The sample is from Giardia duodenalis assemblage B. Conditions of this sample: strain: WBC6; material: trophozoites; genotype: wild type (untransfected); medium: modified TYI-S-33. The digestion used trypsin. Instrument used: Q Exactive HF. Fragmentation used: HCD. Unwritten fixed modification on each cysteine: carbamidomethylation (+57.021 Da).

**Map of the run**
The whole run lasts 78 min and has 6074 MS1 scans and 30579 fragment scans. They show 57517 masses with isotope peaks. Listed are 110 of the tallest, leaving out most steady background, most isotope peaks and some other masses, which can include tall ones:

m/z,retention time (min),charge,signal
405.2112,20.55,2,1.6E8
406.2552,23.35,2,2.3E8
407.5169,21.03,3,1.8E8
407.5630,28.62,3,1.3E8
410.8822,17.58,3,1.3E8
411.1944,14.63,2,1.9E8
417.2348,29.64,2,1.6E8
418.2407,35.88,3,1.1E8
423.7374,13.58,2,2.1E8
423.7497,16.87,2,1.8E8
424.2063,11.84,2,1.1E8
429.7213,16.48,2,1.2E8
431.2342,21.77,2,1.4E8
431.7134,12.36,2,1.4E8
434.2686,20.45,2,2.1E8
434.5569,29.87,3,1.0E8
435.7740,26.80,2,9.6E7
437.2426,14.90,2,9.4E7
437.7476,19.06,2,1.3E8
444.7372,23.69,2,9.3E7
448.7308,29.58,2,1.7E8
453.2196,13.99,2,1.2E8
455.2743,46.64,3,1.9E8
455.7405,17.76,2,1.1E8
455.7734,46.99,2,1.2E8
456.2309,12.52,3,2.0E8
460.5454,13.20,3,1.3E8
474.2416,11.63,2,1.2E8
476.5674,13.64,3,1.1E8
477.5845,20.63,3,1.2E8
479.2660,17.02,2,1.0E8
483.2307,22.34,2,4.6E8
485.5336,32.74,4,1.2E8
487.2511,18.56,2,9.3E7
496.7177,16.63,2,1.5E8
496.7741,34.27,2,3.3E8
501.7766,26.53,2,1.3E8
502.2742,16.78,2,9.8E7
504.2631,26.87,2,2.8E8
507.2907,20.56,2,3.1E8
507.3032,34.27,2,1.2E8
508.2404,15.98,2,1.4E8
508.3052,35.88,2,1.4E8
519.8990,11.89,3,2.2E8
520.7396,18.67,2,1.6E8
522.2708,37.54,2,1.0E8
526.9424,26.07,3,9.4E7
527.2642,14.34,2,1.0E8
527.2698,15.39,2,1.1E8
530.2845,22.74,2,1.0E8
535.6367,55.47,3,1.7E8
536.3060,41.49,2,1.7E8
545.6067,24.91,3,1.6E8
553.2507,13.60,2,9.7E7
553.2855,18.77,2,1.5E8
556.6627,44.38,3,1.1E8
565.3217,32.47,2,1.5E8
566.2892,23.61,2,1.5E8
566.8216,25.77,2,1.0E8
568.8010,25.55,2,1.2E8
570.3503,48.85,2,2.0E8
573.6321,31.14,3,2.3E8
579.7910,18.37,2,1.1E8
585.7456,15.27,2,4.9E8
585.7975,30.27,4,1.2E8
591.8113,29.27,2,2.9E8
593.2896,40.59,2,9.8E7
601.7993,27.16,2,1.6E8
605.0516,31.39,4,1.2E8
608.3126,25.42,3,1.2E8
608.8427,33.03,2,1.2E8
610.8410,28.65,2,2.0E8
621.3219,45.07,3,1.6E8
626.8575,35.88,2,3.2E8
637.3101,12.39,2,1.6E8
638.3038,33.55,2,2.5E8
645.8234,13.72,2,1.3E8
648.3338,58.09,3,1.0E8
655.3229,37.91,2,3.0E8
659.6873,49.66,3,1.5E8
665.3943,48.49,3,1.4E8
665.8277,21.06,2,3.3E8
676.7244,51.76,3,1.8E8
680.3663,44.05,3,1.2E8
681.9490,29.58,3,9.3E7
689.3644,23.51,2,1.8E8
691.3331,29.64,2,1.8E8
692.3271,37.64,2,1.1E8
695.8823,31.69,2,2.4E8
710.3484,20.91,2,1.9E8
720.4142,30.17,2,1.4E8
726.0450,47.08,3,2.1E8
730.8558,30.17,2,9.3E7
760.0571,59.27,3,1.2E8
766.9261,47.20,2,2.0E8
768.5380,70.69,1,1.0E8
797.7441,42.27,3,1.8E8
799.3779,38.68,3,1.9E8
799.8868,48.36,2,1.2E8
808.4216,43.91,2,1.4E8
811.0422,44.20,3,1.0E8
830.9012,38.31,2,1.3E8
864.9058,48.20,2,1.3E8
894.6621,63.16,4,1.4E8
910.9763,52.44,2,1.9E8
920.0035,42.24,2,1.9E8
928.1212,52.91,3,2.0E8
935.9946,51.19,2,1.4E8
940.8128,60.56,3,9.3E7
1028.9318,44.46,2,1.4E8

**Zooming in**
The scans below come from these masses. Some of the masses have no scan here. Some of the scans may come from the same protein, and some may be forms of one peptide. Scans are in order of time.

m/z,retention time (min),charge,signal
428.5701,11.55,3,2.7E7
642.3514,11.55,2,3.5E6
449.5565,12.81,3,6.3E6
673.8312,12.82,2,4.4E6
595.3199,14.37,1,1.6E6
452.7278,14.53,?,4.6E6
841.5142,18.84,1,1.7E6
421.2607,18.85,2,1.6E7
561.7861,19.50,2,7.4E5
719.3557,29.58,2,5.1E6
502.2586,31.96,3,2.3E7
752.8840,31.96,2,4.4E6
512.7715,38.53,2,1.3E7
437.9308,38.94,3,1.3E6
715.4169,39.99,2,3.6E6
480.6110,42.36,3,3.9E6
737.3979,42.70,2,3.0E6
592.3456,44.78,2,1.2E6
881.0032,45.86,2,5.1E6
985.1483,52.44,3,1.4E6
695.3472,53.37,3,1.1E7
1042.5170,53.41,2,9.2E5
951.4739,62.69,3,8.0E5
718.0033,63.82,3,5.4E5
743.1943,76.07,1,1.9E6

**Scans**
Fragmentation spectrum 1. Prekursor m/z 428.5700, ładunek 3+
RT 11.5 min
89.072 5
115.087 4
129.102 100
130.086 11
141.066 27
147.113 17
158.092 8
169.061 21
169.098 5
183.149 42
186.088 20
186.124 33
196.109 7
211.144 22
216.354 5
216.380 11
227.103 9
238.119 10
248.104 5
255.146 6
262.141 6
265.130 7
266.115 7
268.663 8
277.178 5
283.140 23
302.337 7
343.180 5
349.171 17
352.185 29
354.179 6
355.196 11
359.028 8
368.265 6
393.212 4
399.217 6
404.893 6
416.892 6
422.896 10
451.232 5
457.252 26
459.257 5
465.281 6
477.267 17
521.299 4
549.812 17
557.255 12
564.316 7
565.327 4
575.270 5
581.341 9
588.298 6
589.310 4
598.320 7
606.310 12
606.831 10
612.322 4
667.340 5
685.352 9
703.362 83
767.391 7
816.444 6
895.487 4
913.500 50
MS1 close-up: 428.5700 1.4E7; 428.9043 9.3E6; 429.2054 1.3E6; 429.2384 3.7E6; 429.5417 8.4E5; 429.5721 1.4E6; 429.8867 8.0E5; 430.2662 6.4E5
Fragment matches:
- y1 +K, 147.113
- y2 +D, 262.141
- y3 +S, 349.171
- y4 +K, 477.267
- y5 +E, 606.310
- y6 +P, 703.362
- y6^2+, 352.185
- y7 +L, 816.444
- y8 +P, 913.500
- y8^2+, 457.252
- y9^2+ +K, 521.299
- y10^2+ +G, 549.812
- y11^2+ +N, 606.831
- y11^3+, 404.893
- b2 +AN, 186.088
- b6, 581.341
- y1-H2O, 129.102
- y1-NH3, 130.086
- y4-H2O, 459.257
- y5-H2O, 588.298
- y6-H2O, 685.352
- y6-H2O^2+, 343.180
- y8-H2O, 895.487
- y11-NH3^2+, 598.320
- b2-NH3, 169.061
- b4-NH3, 354.179
- b5-NH3, 451.232
- b6-NH3, 564.316
- a2, 158.092
- parent-NH3^3+, 422.896
- int. PL-CO, 183.149
- int. GK, 186.124
- int. PL, 211.144
- int. PE, 227.103
- int. PEK, 355.196
- int. PEKSD, 557.255
Likeliest peptide: ANGKPLPEKSDK (prob. 0.99)

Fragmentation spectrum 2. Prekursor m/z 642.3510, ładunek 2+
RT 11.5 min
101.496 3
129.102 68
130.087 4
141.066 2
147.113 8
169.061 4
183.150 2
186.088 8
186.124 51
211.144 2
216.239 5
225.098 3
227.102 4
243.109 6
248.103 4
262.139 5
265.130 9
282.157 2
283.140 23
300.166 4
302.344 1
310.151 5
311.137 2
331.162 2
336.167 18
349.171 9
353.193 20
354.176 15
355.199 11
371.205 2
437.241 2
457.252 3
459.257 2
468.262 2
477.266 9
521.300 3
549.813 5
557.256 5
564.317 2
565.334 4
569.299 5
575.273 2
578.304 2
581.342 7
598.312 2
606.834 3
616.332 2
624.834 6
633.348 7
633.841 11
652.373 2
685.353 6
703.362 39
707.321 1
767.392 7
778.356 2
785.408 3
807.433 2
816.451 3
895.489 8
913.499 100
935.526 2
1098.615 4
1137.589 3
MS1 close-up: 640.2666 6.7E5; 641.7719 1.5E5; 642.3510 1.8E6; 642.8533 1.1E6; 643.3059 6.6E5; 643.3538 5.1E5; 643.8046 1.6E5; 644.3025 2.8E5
The same neutral mass as scan 1, at another charge and at about the same time. Recurring here: that scan's y4, y6, y7, y8, y8^2+, y9^2+, y10^2+ and y11^2+.
Fragment matches:
- y1 +K, 147.113
- y2 +D, 262.139
- y3 +S, 349.171
- y4 +K, 477.266
- y6 +PE, 703.362
- y7 +L, 816.451
- y8 +P, 913.499
- y8^2+, 457.252
- y9^2+ +K, 521.300
- y10 +G, 1098.615
- y10^2+, 549.813
- y11^2+ +N, 606.834
- b2 +AN, 186.088
- b3 +G, 243.109
- b4 +K, 371.205
- b5 +P, 468.262
- b6 +L, 581.342
- b8 +PE, 807.433
- b9 +K, 935.526
- b11 +SD, 1137.589
- b11^2+, 569.299
- y1-H2O, 129.102
- y1-NH3, 130.087
- y3-H2O, 331.162
- y4-H2O, 459.257
- y6-H2O, 685.353
- y8-H2O, 895.489
- y11-NH3^2+, 598.312
- b2-NH3, 169.061
- b3-H2O, 225.098
- b4-H2O, 353.193
- b4-NH3, 354.176
- b6-NH3, 564.317
- parent-H2O^2+, 633.348
- parent-NH3^2+, 633.841
- int. PL-CO, 183.150
- int. GK, 186.124
- int. PL, 211.144
- int. PE, 227.102
- int. NGK, 300.166
- int. PEK, 355.199
- int. PLPE, 437.241
- int. PEKSD, 557.256
- int. PLPEK, 565.334
Likeliest peptide: ANGKPLPEKSDK (prob. 0.99)

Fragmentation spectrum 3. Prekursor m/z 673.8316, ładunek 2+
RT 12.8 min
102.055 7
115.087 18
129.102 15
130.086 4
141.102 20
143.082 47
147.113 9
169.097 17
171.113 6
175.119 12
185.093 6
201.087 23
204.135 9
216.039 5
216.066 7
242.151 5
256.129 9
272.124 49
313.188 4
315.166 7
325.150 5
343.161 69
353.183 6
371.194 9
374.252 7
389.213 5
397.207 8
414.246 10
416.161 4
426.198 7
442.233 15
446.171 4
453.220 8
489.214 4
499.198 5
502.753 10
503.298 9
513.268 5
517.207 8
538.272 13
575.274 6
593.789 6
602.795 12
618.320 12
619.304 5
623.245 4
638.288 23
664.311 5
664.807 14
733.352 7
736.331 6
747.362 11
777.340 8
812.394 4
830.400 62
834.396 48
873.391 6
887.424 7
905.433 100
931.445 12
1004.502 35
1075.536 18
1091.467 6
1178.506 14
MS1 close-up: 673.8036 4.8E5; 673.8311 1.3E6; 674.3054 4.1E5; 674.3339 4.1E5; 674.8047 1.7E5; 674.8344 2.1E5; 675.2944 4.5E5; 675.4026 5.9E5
Fragment matches:
- y1 +K, 147.113
- y3 +AR, 374.252
- y4 +E, 503.298
- y5 +D, 618.320
- y6 +E, 747.362
- y7 +S, 834.396
- y8 +A, 905.433
- y8^2+, 453.220
- y9 +V, 1004.502
- y9^2+, 502.753
- y10 +A, 1075.536
- y10^2+, 538.272
- y11^2+ +E, 602.795
- b2 +AA, 143.082
- b3 +E, 272.124
- b4 +A, 343.161
- b5 +V, 442.233
- b6 +A, 513.268
- y1-H2O, 129.102
- y1-NH3, 130.086
- y8-H2O, 887.424
- y11-H2O^2+, 593.789
- b4-H2O, 325.150
- a2, 115.087
- a4, 315.166
- int. AV, 171.113
- int. AE, 201.087
- int. AVA, 242.151
- int. AEAV, 371.194
- E immonium, 102.055
Likeliest peptide: AAEAVASEDEARK (prob. 0.99)

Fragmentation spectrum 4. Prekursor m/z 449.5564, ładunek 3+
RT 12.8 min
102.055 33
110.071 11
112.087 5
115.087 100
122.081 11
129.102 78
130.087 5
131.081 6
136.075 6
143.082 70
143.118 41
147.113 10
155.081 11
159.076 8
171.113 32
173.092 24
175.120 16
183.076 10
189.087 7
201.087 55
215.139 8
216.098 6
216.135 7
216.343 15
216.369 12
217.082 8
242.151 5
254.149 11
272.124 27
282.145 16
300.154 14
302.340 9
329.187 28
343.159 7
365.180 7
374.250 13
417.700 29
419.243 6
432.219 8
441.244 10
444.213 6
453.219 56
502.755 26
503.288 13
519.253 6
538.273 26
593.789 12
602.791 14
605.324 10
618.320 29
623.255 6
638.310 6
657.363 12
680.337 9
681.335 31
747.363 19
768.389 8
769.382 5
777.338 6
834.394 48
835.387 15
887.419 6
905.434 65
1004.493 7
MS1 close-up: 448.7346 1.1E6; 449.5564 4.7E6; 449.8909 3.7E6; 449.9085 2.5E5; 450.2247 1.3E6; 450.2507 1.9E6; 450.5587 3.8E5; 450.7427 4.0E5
The same neutral mass as scan 3, in a different charge state and at about the same time. Recurring here: scan 3's y6, y7, y8, y8^2+, y9, y9^2+, y10^2+ and y11^2+.
Fragment matches:
- y1 +K, 147.113
- y3 +AR, 374.250
- y4 +E, 503.288
- y5 +D, 618.320
- y6 +E, 747.363
- y7 +S, 834.394
- y7^2+, 417.700
- y8 +A, 905.434
- y8^2+, 453.219
- y9 +V, 1004.493
- y9^2+, 502.755
- y10^2+ +A, 538.273
- y11^2+ +E, 602.791
- y12^2+ +A, 638.310
- b2 +AA, 143.082
- b3 +E, 272.124
- b4 +A, 343.159
- y1-H2O, 129.102
- y1-NH3, 130.087
- y6-H2O^2+, 365.180
- y8-H2O, 887.419
- y8-H2O^2+, 444.213
- y11-H2O^2+, 593.789
- a2, 115.087
- int. AS-CO, 131.081
- int. AV-CO, 143.118
- int. AS, 159.076
- int. AV, 171.113
- int. AE-CO, 173.092
- int. AE-H2O, 183.076
- int. SE-CO, 189.087
- int. AE, 201.087
- int. SE, 217.082
- int. AVA, 242.151
- int. EAV-H2O, 282.145
- int. EAV, 300.154
- E immonium, 102.055
- R-NH3 immonium, 112.087
Likeliest peptide: AAEAVASEDEARK (prob. 0.99)

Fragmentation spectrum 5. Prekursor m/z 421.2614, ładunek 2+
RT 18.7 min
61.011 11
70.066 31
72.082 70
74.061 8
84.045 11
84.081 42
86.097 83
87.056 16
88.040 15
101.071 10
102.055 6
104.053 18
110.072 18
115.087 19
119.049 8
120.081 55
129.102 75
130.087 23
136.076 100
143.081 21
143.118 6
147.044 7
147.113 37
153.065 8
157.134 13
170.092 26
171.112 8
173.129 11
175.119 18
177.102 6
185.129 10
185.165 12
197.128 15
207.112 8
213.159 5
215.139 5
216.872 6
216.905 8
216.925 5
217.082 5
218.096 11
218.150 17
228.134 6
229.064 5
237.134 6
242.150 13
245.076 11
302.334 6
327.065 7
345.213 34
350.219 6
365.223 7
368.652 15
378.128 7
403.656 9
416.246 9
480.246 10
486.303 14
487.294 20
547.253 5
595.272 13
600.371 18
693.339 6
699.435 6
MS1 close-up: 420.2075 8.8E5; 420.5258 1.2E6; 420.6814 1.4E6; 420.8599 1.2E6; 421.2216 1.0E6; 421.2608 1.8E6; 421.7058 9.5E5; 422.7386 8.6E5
Fragment matches:
- y1 +K, 147.113
- y3 +PT, 345.213
- y4 +A, 416.246
- y5 +A, 487.294
- y6 +L, 600.371
- y7 +V, 699.435
- y7^2+, 350.219
- b2 +AA, 143.081
- b3 +V, 242.150
- y1-H2O, 129.102
- y1-NH3, 130.087
- a2, 115.087
- P immonium, 70.066
- V immonium, 72.082
- T immonium, 74.061
- K-NH3 immonium, 84.081
- L/I immonium, 86.097
Likeliest peptide: AAVLAAPTK (prob. 0.99)

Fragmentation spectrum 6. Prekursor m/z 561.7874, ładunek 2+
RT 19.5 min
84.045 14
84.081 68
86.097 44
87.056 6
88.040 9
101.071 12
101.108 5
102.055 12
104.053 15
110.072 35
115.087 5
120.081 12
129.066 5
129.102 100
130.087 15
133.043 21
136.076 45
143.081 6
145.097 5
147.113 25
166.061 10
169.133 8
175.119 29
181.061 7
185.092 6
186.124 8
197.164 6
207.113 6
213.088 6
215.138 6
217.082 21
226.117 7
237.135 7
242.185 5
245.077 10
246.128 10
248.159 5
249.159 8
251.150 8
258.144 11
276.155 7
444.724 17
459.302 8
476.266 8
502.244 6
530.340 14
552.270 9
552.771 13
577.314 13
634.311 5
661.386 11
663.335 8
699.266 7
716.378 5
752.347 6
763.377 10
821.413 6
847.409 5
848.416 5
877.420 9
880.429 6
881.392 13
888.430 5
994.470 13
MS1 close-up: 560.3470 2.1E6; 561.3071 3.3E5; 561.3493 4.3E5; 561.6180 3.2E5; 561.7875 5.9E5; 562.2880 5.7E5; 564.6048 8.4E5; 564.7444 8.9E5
Fragment matches:
- y1 +K, 147.113
- y2 +E, 276.155
- y4 +FE, 552.270
- y6 +AE, 752.347
- y7 +E, 881.392
- y8 +L, 994.470
- b2 +KL, 242.185
- b7, 847.409
- y1-H2O, 129.102
- y1-NH3, 130.087
- y2-H2O, 258.144
- a1, 101.108
- parent-H2O^2+, 552.771
- E-H2O immonium, 84.045
- K-NH3 immonium, 84.081
- L/I immonium, 86.097
- E immonium, 102.055
- F immonium, 120.081
Likeliest peptide: KLEAEFEEK (prob. 0.99)

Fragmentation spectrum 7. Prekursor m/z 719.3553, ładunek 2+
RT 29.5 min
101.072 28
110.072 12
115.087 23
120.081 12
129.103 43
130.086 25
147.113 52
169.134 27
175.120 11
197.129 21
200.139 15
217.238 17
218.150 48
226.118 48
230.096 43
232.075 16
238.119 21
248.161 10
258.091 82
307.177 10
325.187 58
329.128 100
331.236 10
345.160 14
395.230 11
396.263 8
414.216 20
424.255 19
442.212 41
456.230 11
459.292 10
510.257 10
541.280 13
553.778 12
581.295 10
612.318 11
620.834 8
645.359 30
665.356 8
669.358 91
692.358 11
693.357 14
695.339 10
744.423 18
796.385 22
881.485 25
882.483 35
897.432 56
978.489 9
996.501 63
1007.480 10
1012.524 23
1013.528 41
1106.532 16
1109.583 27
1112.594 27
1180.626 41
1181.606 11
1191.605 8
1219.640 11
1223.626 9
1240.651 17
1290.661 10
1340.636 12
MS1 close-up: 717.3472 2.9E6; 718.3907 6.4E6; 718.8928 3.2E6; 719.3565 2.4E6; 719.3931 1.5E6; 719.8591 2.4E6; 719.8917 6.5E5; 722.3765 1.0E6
Fragment matches:
- y1 +K, 147.113
- y2 +T, 248.161
- y3 +F, 395.230
- y4 +D, 510.257
- y5 +A, 581.295
- y6 +N, 695.339
- y7 +T, 796.385
- y8 +T, 897.432
- y9 +V, 996.501
- y10 +I, 1109.583
- y11 +A, 1180.626
- b2 +PC, 258.091
- b3 +A, 329.128
- b4 +I, 442.212
- b5 +V, 541.280
- y1-H2O, 129.103
- y1-NH3, 130.086
- y9-H2O, 978.489
- a2, 230.096
- a4, 414.216
- int. CA, 232.075
- int. CAI, 345.160
- F immonium, 120.081
Likeliest peptide: PCAIVTTNADFTK (prob. 0.99)
Looks chimeric with: VPQVMHVGEGALAK/2 at m/z 718.39, with b2 197.129, y2 218.150, b3 325.187, y3 331.236, b4 424.255, y5 459.292, y7 645.359, b6 692.358, y8 744.423, y9 881.485, y10 1012.524

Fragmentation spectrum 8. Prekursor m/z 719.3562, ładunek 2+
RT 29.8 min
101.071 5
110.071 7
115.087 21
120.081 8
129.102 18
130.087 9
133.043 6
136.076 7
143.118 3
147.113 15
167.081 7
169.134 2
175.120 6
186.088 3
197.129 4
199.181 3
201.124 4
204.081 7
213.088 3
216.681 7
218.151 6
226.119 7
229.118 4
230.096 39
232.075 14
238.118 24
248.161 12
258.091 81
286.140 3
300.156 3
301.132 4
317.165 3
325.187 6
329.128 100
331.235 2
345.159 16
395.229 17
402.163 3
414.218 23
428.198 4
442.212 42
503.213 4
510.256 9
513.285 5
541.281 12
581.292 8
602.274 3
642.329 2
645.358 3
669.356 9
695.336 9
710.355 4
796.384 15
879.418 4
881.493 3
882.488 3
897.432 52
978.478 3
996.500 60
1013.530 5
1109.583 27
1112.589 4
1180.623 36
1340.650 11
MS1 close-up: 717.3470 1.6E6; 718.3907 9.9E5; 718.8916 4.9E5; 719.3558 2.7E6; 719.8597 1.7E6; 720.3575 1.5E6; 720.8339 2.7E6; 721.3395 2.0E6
The same precursor as scan 7 and at about the same time. Shared peaks include scan 7's y4, y5, y6, y7, y8, y9, y10 and y11.
Fragment matches:
- y1 +K, 147.113
- y2 +T, 248.161
- y3 +F, 395.229
- y4 +D, 510.256
- y5 +A, 581.292
- y6 +N, 695.336
- y7 +T, 796.384
- y8 +T, 897.432
- y9 +V, 996.500
- y10 +I, 1109.583
- y11 +A, 1180.623
- y12 +C, 1340.650
- b2 +PC, 258.091
- b3 +A, 329.128
- b4 +I, 442.212
- b5 +V, 541.281
- b6 +T, 642.329
- y1-H2O, 129.102
- y1-NH3, 130.087
- y8-H2O, 879.418
- a2, 230.096
- a3, 301.132
- a4, 414.218
- a5, 513.285
- parent-H2O^2+, 710.355
- int. NA, 186.088
- int. VT, 201.124
- int. CA-CO, 204.081
- int. CA, 232.075
- int. CAI, 345.159
- int. TNAD, 402.163
- F immonium, 120.081
- C(cam) immonium, 133.043
Likeliest peptide: PCAIVTTNADFTK (prob. 0.99)

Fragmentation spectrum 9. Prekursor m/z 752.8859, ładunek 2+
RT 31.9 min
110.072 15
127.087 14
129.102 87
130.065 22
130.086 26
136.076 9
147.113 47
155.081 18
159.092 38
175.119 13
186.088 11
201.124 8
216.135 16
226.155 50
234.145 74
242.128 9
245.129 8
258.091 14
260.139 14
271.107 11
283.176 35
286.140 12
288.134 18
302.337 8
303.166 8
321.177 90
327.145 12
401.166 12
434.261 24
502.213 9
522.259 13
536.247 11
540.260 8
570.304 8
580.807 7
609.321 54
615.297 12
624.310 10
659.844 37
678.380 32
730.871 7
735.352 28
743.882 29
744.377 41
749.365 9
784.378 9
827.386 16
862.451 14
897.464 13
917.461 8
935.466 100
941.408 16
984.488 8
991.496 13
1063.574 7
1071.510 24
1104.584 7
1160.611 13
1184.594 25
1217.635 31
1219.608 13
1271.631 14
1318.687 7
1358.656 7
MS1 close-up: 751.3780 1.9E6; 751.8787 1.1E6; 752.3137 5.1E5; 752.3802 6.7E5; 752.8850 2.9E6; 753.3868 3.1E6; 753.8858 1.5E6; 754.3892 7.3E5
Fragment matches:
- y1 +K, 147.113
- y2 +S, 234.145
- y3 +S, 321.177
- y4 +L, 434.261
- y6 +PF, 678.380
- y8 +PC, 935.466
- y10 +PK, 1160.611
- y10^2+, 580.807
- y11 +G, 1217.635
- y11^2+, 609.321
- y12 +T, 1318.687
- y12^2+, 659.844
- b2 +WT, 288.134
- b5 +GPK, 570.304
- b7 +PC, 827.386
- b9 +PF, 1071.510
- b10 +L, 1184.594
- b11 +S, 1271.631
- b12 +S, 1358.656
- y1-H2O, 129.102
- y1-NH3, 130.086
- y2-H2O, 216.135
- y3-H2O, 303.166
- y8-H2O, 917.461
- b3-H2O, 327.145
- a2, 260.139
- parent-H2O^2+, 743.882
- parent-NH3^2+, 744.377
- int. GP-CO, 127.087
- int. GP, 155.081
- int. LS, 201.124
- int. PK, 226.155
- int. PF, 245.129
- int. PC, 258.091
- int. GPK, 283.176
- int. PCPF, 502.213
- int. PCPFL, 615.297
- W immonium, 159.092
Likeliest peptide: WTGPKPCPFLSSK (prob. 0.99)

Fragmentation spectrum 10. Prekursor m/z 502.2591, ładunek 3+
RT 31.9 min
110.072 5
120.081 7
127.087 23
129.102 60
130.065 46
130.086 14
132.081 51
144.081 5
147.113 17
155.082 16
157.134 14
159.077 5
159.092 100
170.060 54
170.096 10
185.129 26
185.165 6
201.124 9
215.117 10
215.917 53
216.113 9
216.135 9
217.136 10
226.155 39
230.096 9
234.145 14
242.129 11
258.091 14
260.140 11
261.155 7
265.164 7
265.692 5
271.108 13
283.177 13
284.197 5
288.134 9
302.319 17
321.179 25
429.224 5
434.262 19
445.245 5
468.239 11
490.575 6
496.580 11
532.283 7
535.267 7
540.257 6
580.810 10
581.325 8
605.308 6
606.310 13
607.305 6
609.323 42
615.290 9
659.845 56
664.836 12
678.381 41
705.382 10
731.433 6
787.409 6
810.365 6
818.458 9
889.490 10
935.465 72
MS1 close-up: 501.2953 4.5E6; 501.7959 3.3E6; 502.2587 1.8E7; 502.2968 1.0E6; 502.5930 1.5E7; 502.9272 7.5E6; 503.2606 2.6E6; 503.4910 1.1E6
Same neutral mass as scan 9, at another charge and at about the same time. Recurring here: that scan's y2, y3, y4, y6, y8, y10^2+, y11^2+ and y12^2+.
Fragment matches:
- y1 +K, 147.113
- y2 +S, 234.145
- y3 +S, 321.179
- y4 +L, 434.262
- y5 +F, 581.325
- y6 +P, 678.381
- y8 +PC, 935.465
- y8^2+, 468.239
- y9^2+ +K, 532.283
- y10^2+ +P, 580.810
- y11^2+ +G, 609.323
- y12^2+ +T, 659.845
- b2 +WT, 288.134
- y1-H2O, 129.102
- y1-NH3, 130.086
- y2-H2O, 216.135
- b7-NH3, 810.365
- a2, 260.140
- parent-NH3^3+, 496.580
- int. GP-CO, 127.087
- int. GP, 155.082
- int. TG, 159.077
- int. LS, 201.124
- int. PK, 226.155
- int. PC-CO, 230.096
- int. PC, 258.091
- int. GPK, 283.177
- int. PFLS, 445.245
- F immonium, 120.081
- W immonium, 159.092
Likeliest peptide: WTGPKPCPFLSSK (prob. 0.99)

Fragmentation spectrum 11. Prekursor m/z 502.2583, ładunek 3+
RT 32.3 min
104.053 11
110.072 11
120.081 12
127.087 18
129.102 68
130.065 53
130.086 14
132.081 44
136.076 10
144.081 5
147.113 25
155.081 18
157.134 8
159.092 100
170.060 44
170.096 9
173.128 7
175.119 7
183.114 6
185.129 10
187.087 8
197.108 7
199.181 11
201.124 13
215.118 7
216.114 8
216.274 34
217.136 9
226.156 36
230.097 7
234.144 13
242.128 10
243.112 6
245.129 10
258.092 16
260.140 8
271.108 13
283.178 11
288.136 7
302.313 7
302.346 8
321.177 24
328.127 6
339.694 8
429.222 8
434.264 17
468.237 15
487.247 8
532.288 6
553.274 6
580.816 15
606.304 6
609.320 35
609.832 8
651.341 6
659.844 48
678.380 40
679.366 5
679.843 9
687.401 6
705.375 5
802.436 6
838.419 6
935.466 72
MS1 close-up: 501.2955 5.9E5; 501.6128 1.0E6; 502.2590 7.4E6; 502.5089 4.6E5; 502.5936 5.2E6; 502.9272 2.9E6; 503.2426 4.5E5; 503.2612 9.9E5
Same precursor as scan 10 and at about the same time. Recurring here: that scan's y4, y6, y8, y8^2+, y9^2+, y10^2+, y11^2+ and y12^2+.
Fragment matches:
- y1 +K, 147.113
- y2 +S, 234.144
- y3 +S, 321.177
- y4 +L, 434.264
- y6 +PF, 678.380
- y6^2+, 339.694
- y7 +C, 838.419
- y8 +P, 935.466
- y8^2+, 468.237
- y9^2+ +K, 532.288
- y10^2+ +P, 580.816
- y11^2+ +G, 609.320
- y12^2+ +T, 659.844
- b2 +WT, 288.136
- b12^2+, 679.843
- y1-H2O, 129.102
- y1-NH3, 130.086
- y12-NH3^2+, 651.341
- b5-NH3, 553.274
- a2, 260.140
- int. GP-CO, 127.087
- int. GP, 155.081
- int. LS-CO, 173.128
- int. LS-H2O, 183.114
- int. LS, 201.124
- int. PF-CO, 217.136
- int. PK, 226.156
- int. PC-CO, 230.097
- int. PF, 245.129
- int. PC, 258.092
- int. GPK, 283.178
- F immonium, 120.081
- W immonium, 159.092
Likeliest peptide: WTGPKPCPFLSSK (prob. 0.99)

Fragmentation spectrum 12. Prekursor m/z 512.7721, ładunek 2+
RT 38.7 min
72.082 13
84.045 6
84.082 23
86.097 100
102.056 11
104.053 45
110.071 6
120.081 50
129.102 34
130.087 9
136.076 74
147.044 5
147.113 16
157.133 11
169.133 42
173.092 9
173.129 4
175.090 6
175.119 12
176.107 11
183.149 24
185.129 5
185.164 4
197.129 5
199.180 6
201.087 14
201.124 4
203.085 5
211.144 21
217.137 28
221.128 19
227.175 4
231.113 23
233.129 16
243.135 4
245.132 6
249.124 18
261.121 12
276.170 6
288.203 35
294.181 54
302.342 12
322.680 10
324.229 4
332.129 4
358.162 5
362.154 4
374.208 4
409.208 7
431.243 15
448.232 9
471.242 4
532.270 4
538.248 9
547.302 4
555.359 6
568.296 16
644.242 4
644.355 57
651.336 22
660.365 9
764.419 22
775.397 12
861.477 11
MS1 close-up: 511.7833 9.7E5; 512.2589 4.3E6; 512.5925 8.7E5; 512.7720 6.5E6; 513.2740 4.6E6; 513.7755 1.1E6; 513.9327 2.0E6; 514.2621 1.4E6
Fragment matches:
- y1 +K, 147.113
- y2 +F, 294.181
- y3 +D, 409.208
- y4 +E, 538.248
- y5 +I, 651.336
- y6 +L, 764.419
- y7 +P, 861.477
- y7^2+, 431.243
- b2 +YP, 261.121
- b3 +L, 374.208
- y1-H2O, 129.102
- y1-NH3, 130.087
- y2-H2O, 276.170
- a2, 233.129
- int. PLI, 324.229
- int. IED, 358.162
- int. LIED, 471.242
- int. PLIED, 568.296
- E-H2O immonium, 84.045
- K-NH3 immonium, 84.082
- L/I immonium, 86.097
- E immonium, 102.056
- F immonium, 120.081
- Y immonium, 136.076
Likeliest peptide: YPLIEDFK (prob. 0.99)
Looks chimeric with: FTMPVLCR/2 at m/z 512.26, with y1 175.119, b2 249.124, y3 448.232, y4 547.302, y5 644.355, y6 775.397

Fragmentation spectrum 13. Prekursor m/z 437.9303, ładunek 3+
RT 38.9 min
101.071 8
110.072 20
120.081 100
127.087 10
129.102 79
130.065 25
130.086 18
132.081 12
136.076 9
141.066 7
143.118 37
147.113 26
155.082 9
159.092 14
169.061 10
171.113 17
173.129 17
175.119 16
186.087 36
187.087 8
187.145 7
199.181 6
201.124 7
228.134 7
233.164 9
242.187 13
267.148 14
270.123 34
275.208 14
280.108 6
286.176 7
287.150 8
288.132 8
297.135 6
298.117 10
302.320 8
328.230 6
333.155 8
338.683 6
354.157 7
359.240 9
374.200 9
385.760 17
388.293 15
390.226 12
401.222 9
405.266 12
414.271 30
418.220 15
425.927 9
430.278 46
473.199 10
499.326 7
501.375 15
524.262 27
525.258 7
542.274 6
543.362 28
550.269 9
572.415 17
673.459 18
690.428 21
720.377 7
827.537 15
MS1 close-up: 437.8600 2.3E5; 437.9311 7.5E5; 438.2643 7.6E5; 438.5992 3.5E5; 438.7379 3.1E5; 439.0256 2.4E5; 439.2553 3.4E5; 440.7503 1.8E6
Fragment matches:
- y1 +K, 147.113
- y2 +K, 275.208
- y3 +L, 388.293
- y4 +L, 501.375
- y5 +A, 572.415
- y6 +T, 673.459
- y7^2+ +P, 385.760
- y8 +G, 827.537
- y8^2+, 414.271
- y10^2+ +GL, 499.326
- b5, 542.274
- y1-H2O, 129.102
- y1-NH3, 130.086
- y6-H2O^2+, 328.230
- y8-H2O^2+, 405.266
- b2-H2O, 297.135
- b2-NH3, 298.117
- b3-H2O, 354.157
- b5-H2O, 524.262
- a1, 101.071
- a2, 287.150
- int. GLG, 228.134
- int. TAL, 286.176
- W immonium, 159.092
Likeliest peptide: QWGLGPTALLKK (prob. 0.99)
Protein: Centromere/microtubule binding protein cbf5 (QR46_3763, A0A132NQD8)

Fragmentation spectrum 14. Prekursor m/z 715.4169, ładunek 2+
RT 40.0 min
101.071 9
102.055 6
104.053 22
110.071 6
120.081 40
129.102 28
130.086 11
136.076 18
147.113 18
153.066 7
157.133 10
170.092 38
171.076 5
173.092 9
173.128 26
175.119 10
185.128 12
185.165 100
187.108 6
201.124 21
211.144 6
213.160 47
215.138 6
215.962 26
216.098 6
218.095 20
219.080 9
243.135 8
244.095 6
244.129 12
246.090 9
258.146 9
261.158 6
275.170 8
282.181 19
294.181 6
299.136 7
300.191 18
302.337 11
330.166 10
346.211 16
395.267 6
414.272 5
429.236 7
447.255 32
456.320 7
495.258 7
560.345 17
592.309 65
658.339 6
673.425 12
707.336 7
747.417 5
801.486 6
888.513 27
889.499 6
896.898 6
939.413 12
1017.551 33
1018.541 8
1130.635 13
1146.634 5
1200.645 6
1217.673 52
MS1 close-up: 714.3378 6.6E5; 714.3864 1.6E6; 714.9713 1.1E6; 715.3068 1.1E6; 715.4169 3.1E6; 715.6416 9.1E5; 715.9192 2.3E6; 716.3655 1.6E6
Fragment matches:
- y1 +K, 147.113
- y2 +Q, 275.170
- y3 +A, 346.211
- y4 +T, 447.255
- y5 +L, 560.345
- y6 +L, 673.425
- y7 +Q, 801.486
- y8 +S, 888.513
- y9 +E, 1017.551
- y10 +L, 1130.635
- y11 +S, 1217.673
- b2 +IV, 213.160
- b3 +S, 300.191
- y1-H2O, 129.102
- y1-NH3, 130.086
- y2-NH3, 258.146
- y11-NH3, 1200.645
- b3-H2O, 282.181
- b4-H2O, 395.267
- a2, 185.165
- int. TA, 173.092
- int. SL-CO, 173.128
- int. VS, 187.108
- int. SL, 201.124
- int. LT, 215.138
- int. SQ, 216.098
- int. LE, 243.135
- int. SLE, 330.166
- int. VSLE, 429.236
- Q immonium, 101.071
- E immonium, 102.055
Likeliest peptide: IVSLESQLLTAQK (prob. 0.99)

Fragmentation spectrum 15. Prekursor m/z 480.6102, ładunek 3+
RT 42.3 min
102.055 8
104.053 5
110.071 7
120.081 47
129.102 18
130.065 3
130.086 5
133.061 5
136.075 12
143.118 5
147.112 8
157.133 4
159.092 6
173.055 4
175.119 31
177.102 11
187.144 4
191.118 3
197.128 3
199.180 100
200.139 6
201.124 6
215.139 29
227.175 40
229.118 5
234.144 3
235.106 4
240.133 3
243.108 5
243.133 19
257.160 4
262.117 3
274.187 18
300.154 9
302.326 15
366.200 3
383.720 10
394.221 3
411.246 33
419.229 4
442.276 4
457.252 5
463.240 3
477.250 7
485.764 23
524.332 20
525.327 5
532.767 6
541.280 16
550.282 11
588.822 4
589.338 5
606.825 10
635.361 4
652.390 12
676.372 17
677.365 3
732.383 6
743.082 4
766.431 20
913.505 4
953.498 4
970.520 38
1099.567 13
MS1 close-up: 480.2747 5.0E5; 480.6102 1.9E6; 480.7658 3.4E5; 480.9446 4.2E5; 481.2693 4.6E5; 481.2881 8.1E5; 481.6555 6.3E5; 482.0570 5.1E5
Fragment matches:
- y1 +R, 175.119
- y2 +V, 274.187
- y3 +H, 411.246
- y4 +L, 524.332
- y5 +Q, 652.390
- y6 +N, 766.431
- y6^2+, 383.720
- y7 +F, 913.505
- y7^2+, 457.252
- y8 +G, 970.520
- y8^2+, 485.764
- y9 +E, 1099.567
- y9^2+, 550.282
- y10^2+ +L, 606.825
- b2 +LL, 227.175
- y2-NH3, 257.160
- y3-NH3, 394.221
- y5-NH3, 635.361
- y8-NH3, 953.498
- y8-NH3^2+, 477.250
- y9-H2O^2+, 541.280
- a2, 199.180
- int. LE-CO, 215.139
- int. NQ, 243.108
- int. LE, 243.133
- int. FN, 262.117
- int. LEG, 300.154
- E immonium, 102.055
- H immonium, 110.071
- F immonium, 120.081
Likeliest peptide: LLLEGFNQLHVR as its M+1 isotope (prob. 0.99)
Protein: Centromere/microtubule binding protein cbf5 (QR46_3763, A0A132NQD8)

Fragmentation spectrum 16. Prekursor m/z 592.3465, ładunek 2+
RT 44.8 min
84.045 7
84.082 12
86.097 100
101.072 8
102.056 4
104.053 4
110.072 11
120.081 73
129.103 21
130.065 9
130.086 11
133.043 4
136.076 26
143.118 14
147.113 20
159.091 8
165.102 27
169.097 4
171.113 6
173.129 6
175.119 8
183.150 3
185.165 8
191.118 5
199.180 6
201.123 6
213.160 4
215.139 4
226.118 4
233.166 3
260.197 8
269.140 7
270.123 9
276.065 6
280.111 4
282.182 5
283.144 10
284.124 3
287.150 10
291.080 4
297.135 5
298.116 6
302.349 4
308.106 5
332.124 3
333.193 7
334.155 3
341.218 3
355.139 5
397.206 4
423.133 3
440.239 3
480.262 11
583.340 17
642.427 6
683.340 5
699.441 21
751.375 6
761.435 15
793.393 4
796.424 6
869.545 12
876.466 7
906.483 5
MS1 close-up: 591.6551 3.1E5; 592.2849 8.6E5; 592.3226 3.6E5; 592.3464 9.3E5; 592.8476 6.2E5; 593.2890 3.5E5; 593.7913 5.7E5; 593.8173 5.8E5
Against scan 13, this peptide measures about 128.09 Da lighter. The peaks in common include scan 13's y1. Moved by the same mass: that scan's y3 to 260.197 (y2 here), y8 to 699.441 (y7 here).
Fragment matches:
- y1 +K, 147.113
- y2 +L, 260.197
- y7, 699.441
- y9 +GL, 869.545
- y1-H2O, 129.103
- y1-NH3, 130.086
- y7-H2O^2+, 341.218
- b2-H2O, 297.135
- b2-NH3, 298.116
- b3-NH3, 355.139
- b8-H2O, 793.393
- b9-H2O, 906.483
- a1, 101.072
- a2, 287.150
- parent-H2O^2+, 583.340
- Q-NH3 immonium, 84.045
- K-NH3 immonium, 84.082
- L/I immonium, 86.097
- W immonium, 159.091
Likeliest peptide: QWGLGPTALLK (prob. 0.99)
Protein: Centromere/microtubule binding protein cbf5 (QR46_3763, A0A132NQD8)
Looks chimeric with: FCDPAIFWK/2 at m/z 592.28, with b2 308.106, y2 333.193, b3 423.133, y3 480.262, y6 761.435, y7 876.466

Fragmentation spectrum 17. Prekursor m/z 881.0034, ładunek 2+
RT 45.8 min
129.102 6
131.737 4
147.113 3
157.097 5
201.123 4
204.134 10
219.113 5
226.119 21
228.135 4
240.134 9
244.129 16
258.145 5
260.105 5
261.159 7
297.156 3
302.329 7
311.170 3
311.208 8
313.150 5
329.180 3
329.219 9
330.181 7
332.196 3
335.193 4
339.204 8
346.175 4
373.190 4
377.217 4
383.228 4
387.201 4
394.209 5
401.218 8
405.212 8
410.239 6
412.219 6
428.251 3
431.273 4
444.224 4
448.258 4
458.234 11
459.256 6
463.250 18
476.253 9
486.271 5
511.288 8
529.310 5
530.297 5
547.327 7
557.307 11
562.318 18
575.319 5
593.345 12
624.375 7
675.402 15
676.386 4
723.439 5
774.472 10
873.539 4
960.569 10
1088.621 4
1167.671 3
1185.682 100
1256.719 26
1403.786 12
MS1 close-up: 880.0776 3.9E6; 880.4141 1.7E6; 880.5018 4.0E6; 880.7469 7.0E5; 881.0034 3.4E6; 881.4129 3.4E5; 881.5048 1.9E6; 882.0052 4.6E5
Fragment matches:
- y1 +K, 147.113
- y3 +ST, 335.193
- y5 +GA, 463.250
- y6 +V, 562.318
- y7 +I, 675.402
- y8 +V, 774.472
- y9 +V, 873.539
- y10 +S, 960.569
- y11 +Q, 1088.621
- y12 +P, 1185.682
- y12^2+, 593.345
- y13 +A, 1256.719
- y14 +F, 1403.786
- b2 +VG, 157.097
- b3 +S, 244.129
- b6 +LFA, 575.319
- y12-H2O, 1167.671
- b3-H2O, 226.119
- b4-H2O, 339.204
- b5-H2O, 486.271
- b6-H2O, 557.307
- a2, 129.102
- int. SL, 201.123
- int. FA, 219.113
- int. VGA, 228.135
- int. GSL-H2O, 240.134
- int. GSL, 258.145
- int. LF, 261.159
- int. APQ, 297.156
- int. PQS, 313.150
- int. LFA, 332.196
- int. GSLF, 405.212
- int. PQSV, 412.219
- int. FAPQ, 444.224
- int. PQSVV, 511.288
- int. PQSVVI, 624.375
Likeliest peptide: VGSLFAPQSVVIVGASTK as its M+1 isotope (prob. 0.99)

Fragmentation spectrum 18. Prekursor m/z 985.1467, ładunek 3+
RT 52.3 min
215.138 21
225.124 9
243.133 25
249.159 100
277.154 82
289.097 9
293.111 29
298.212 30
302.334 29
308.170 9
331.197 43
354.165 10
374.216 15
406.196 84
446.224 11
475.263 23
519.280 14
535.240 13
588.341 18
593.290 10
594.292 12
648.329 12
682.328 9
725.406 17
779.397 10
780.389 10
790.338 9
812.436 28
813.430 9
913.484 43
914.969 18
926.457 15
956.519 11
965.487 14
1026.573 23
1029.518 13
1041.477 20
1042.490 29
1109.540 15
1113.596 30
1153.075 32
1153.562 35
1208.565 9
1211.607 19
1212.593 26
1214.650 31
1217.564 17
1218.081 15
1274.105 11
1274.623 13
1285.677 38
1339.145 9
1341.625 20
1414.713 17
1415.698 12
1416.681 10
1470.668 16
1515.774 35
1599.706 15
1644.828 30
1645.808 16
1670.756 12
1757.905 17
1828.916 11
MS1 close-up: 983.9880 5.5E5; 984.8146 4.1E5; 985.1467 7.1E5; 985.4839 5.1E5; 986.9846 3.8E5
Fragment matches:
- y3 +AQR, 374.216
- y4 +T, 475.263
- y5 +L, 588.341
- y6 +H, 725.406
- y7 +S, 812.436
- y8 +T, 913.484
- y9 +L, 1026.573
- y10 +S, 1113.596
- y11 +T, 1214.650
- y12 +A, 1285.677
- y13 +E, 1414.713
- y14 +T, 1515.774
- y15 +E, 1644.828
- y16 +L, 1757.905
- y17 +A, 1828.916
- y17^2+, 914.969
- y18^2+ +T, 965.487
- y19^2+ +Q, 1029.518
- y20^2+ +C, 1109.540
- y21^2+ +S, 1153.075
- y22^2+ +E, 1217.564
- y23^2+ +L, 1274.105
- b2 +LY, 277.154
- b3 +E, 406.196
- b4 +L, 519.280
- b5 +E, 648.329
- y22-H2O^2+, 1208.565
- a2, 249.159
- int. LT, 215.138
- int. EL-H2O, 225.124
- int. EL, 243.133
- int. CQ, 289.097
- int. YE, 293.111
- int. YELE, 535.240
Likeliest peptide: LYELESCQTALETEATSLTSHLTAQR as its M+1 isotope (prob. 0.99)

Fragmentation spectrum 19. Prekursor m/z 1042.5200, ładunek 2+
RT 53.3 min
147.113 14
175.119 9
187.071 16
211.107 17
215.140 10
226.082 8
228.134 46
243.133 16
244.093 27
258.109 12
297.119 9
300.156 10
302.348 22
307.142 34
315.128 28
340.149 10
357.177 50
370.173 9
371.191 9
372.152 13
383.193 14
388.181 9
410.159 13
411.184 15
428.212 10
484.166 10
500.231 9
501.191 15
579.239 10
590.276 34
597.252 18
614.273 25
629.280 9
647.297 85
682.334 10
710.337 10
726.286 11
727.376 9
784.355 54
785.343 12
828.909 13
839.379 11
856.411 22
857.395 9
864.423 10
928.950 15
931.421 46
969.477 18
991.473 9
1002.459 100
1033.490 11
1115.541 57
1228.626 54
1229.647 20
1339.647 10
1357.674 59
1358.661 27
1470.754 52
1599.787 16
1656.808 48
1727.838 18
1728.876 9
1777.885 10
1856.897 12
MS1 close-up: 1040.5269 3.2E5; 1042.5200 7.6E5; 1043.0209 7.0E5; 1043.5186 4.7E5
Fragment matches:
- y1 +K, 147.113
- y2 +C, 307.142
- y4 +PW, 590.276
- y5 +G, 647.297
- y6 +H, 784.355
- y7 +F, 931.421
- y8 +A, 1002.459
- y9 +I, 1115.541
- y10 +L, 1228.626
- y11 +E, 1357.674
- y12 +L, 1470.754
- y13 +E, 1599.787
- y14 +G, 1656.808
- y14^2+, 828.909
- y15 +A, 1727.838
- y15^2+, 864.423
- y16 +E, 1856.897
- y16^2+, 928.950
- b2 +IN, 228.134
- b3 +E, 357.177
- b4 +A, 428.212
- b6 +GE, 614.273
- b8 +LE, 856.411
- b9 +L, 969.477
- b16, 1777.885
- y11-H2O, 1339.647
- b2-NH3, 211.107
- b3-NH3, 340.149
- b4-NH3, 411.184
- b6-NH3, 597.252
- b7-NH3, 710.337
- b8-NH3, 839.379
- int. GE, 187.071
- int. EL-CO, 215.140
- int. NE-H2O, 226.082
- int. EL, 243.133
- int. NE, 244.093
- int. EAG, 258.109
- int. NEA-H2O, 297.119
- int. GEL, 300.156
- int. NEA, 315.128
- int. AGEL, 371.191
- int. NEAG, 372.152
- int. GPWC, 501.191
Likeliest peptide: INEAGELELIAFHGPWCK (prob. 0.99)

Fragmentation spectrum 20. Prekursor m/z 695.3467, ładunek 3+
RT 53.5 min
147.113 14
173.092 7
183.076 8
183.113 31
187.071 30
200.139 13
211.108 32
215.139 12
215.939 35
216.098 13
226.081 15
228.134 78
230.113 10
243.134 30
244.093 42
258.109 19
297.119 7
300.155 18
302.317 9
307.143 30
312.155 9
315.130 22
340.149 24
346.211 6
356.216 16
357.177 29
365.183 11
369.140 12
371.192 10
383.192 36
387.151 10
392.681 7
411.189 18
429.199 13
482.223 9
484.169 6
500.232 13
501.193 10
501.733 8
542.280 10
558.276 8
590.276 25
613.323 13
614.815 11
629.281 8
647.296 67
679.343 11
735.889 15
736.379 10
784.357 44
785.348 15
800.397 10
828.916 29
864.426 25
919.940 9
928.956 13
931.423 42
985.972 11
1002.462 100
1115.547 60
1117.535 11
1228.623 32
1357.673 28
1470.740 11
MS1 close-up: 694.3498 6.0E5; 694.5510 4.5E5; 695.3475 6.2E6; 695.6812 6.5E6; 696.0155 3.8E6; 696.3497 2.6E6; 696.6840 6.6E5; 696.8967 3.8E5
Same neutral mass as scan 19, in a different charge state and at about the same time. Shared peaks include scan 19's y7, y8, y9, y10, y11, y14^2+, y15^2+ and y16^2+.
Fragment matches:
- y1 +K, 147.113
- y2 +C, 307.143
- y4 +PW, 590.276
- y5 +G, 647.296
- y6 +H, 784.357
- y6^2+, 392.681
- y7 +F, 931.423
- y8 +A, 1002.462
- y8^2+, 501.733
- y9 +I, 1115.547
- y9^2+, 558.276
- y10 +L, 1228.623
- y10^2+, 614.815
- y11 +E, 1357.673
- y11^2+, 679.343
- y12^2+ +L, 735.889
- y13^2+ +E, 800.397
- y14^2+ +G, 828.916
- y15^2+ +A, 864.426
- y16^2+ +E, 928.956
- y17^2+ +N, 985.972
- b2 +IN, 228.134
- b3 +E, 357.177
- y16-H2O^2+, 919.940
- b2-NH3, 211.108
- b3-NH3, 340.149
- b4-NH3, 411.189
- a2, 200.139
- int. GE, 187.071
- int. EL-CO, 215.139
- int. NE-CO, 216.098
- int. NE-H2O, 226.081
- int. EL, 243.134
- int. NE, 244.093
- int. EAG, 258.109
- int. NEA-H2O, 297.119
- int. GEL, 300.155
- int. NEA, 315.130
- int. LEL, 356.216
- int. AGEL, 371.192
- int. EAGE, 387.151
- int. GELE, 429.199
- int. GPWC, 501.193
Likeliest peptide: INEAGELELIAFHGPWCK (prob. 0.99)

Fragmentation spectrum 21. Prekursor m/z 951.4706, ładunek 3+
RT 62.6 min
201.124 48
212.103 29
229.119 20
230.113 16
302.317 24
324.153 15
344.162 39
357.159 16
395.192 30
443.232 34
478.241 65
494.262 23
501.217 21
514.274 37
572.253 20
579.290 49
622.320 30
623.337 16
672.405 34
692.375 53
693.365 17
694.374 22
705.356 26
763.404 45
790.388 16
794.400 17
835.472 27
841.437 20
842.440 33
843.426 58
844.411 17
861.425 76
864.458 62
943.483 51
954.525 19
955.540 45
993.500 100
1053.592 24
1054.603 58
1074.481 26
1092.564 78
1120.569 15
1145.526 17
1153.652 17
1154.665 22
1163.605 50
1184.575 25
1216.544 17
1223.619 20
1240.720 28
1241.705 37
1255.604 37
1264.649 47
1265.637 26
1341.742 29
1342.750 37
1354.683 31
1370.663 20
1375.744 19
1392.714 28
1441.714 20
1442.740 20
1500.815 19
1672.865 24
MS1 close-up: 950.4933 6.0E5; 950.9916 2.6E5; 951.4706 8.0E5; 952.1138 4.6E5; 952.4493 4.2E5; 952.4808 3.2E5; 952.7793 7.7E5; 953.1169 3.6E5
Fragment matches: no assignments
Likeliest peptide: unidentified

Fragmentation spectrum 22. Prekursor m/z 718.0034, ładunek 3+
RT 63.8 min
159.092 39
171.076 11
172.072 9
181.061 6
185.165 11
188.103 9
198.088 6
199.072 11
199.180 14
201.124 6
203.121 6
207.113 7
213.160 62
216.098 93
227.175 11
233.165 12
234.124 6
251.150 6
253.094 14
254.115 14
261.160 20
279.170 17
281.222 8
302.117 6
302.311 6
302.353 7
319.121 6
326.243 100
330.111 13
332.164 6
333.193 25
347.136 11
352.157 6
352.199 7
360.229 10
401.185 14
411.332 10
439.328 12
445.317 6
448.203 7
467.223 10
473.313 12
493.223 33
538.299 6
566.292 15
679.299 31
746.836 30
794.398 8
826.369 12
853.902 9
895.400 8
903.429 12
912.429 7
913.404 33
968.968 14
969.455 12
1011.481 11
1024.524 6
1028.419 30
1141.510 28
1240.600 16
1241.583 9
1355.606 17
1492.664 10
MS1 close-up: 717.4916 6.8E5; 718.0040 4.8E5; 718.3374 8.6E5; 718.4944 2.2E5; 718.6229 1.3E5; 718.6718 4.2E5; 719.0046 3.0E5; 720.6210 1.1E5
Fragment matches:
- y2 +WK, 333.193
- y3 +C, 493.223
- y4 +W, 679.299
- y5 +F, 826.369
- y6 +S, 913.404
- y7 +D, 1028.419
- y8 +L, 1141.510
- y9 +V, 1240.600
- y10 +D, 1355.606
- y11 +H, 1492.664
- y11^2+, 746.836
- y13^2+ +TL, 853.902
- y14^2+ +V, 903.429
- y15^2+ +M, 968.968
- b2 +TN, 216.098
- b3 +M, 347.136
- b8, 912.429
- b9 +V, 1011.481
- b2-H2O, 198.088
- b2-NH3, 199.072
- b3-NH3, 330.111
- b8-NH3, 895.400
- b8-NH3^2+, 448.203
- a2, 188.103
- int. VL-CO, 185.165
- int. VT, 201.124
- int. VL, 213.160
- int. LH, 251.150
- int. HD, 253.094
- int. MVT, 332.164
- int. TLH, 352.199
- int. TLHD, 467.223
- W immonium, 159.092
Likeliest peptide: TNMVTLHDVLDSFWCWK (prob. 0.99)
Protein: Centromere/microtubule binding protein cbf5 (QR46_3763, A0A132NQD8)

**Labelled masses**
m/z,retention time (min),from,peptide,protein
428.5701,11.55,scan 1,ANGKPLPEKSDK,-
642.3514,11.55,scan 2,ANGKPLPEKSDK,-
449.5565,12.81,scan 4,AAEAVASEDEARK,-
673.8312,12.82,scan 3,AAEAVASEDEARK,-
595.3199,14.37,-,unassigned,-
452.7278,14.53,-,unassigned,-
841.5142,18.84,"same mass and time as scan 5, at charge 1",AAVLAAPTK,-
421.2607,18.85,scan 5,AAVLAAPTK,-
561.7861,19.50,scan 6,KLEAEFEEK,-
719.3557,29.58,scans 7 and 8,PCAIVTTNADFTK,-
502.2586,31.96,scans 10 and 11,WTGPKPCPFLSSK,-
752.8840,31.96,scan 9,WTGPKPCPFLSSK,-
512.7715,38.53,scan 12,YPLIEDFK,-
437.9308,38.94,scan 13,QWGLGPTALLKK,Centromere/microtubule binding protein cbf5 (A0A132NQD8)
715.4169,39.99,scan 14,IVSLESQLLTAQK,-
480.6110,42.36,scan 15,LLLEGFNQLHVR as its M+1 isotope,Centromere/microtubule binding protein cbf5 (A0A132NQD8)
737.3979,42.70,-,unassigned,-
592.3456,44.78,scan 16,QWGLGPTALLK,Centromere/microtubule binding protein cbf5 (A0A132NQD8)
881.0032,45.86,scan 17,VGSLFAPQSVVIVGASTK as its M+1 isotope,-
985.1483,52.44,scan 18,LYELESCQTALETEATSLTSHLTAQR as its M+1 isotope,-
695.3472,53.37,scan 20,INEAGELELIAFHGPWCK,-
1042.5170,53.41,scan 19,INEAGELELIAFHGPWCK,-
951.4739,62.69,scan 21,unassigned,-
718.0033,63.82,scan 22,TNMVTLHDVLDSFWCWK,Centromere/microtubule binding protein cbf5 (A0A132NQD8)
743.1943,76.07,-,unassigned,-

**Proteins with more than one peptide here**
- Scans 13, 15, 16 and 22: 4 peptides of Centromere/microtubule binding protein cbf5 (QR46_3763, A0A132NQD8). These scans cover residues 14-25, 228-244 and 349-360 of its 421 residues.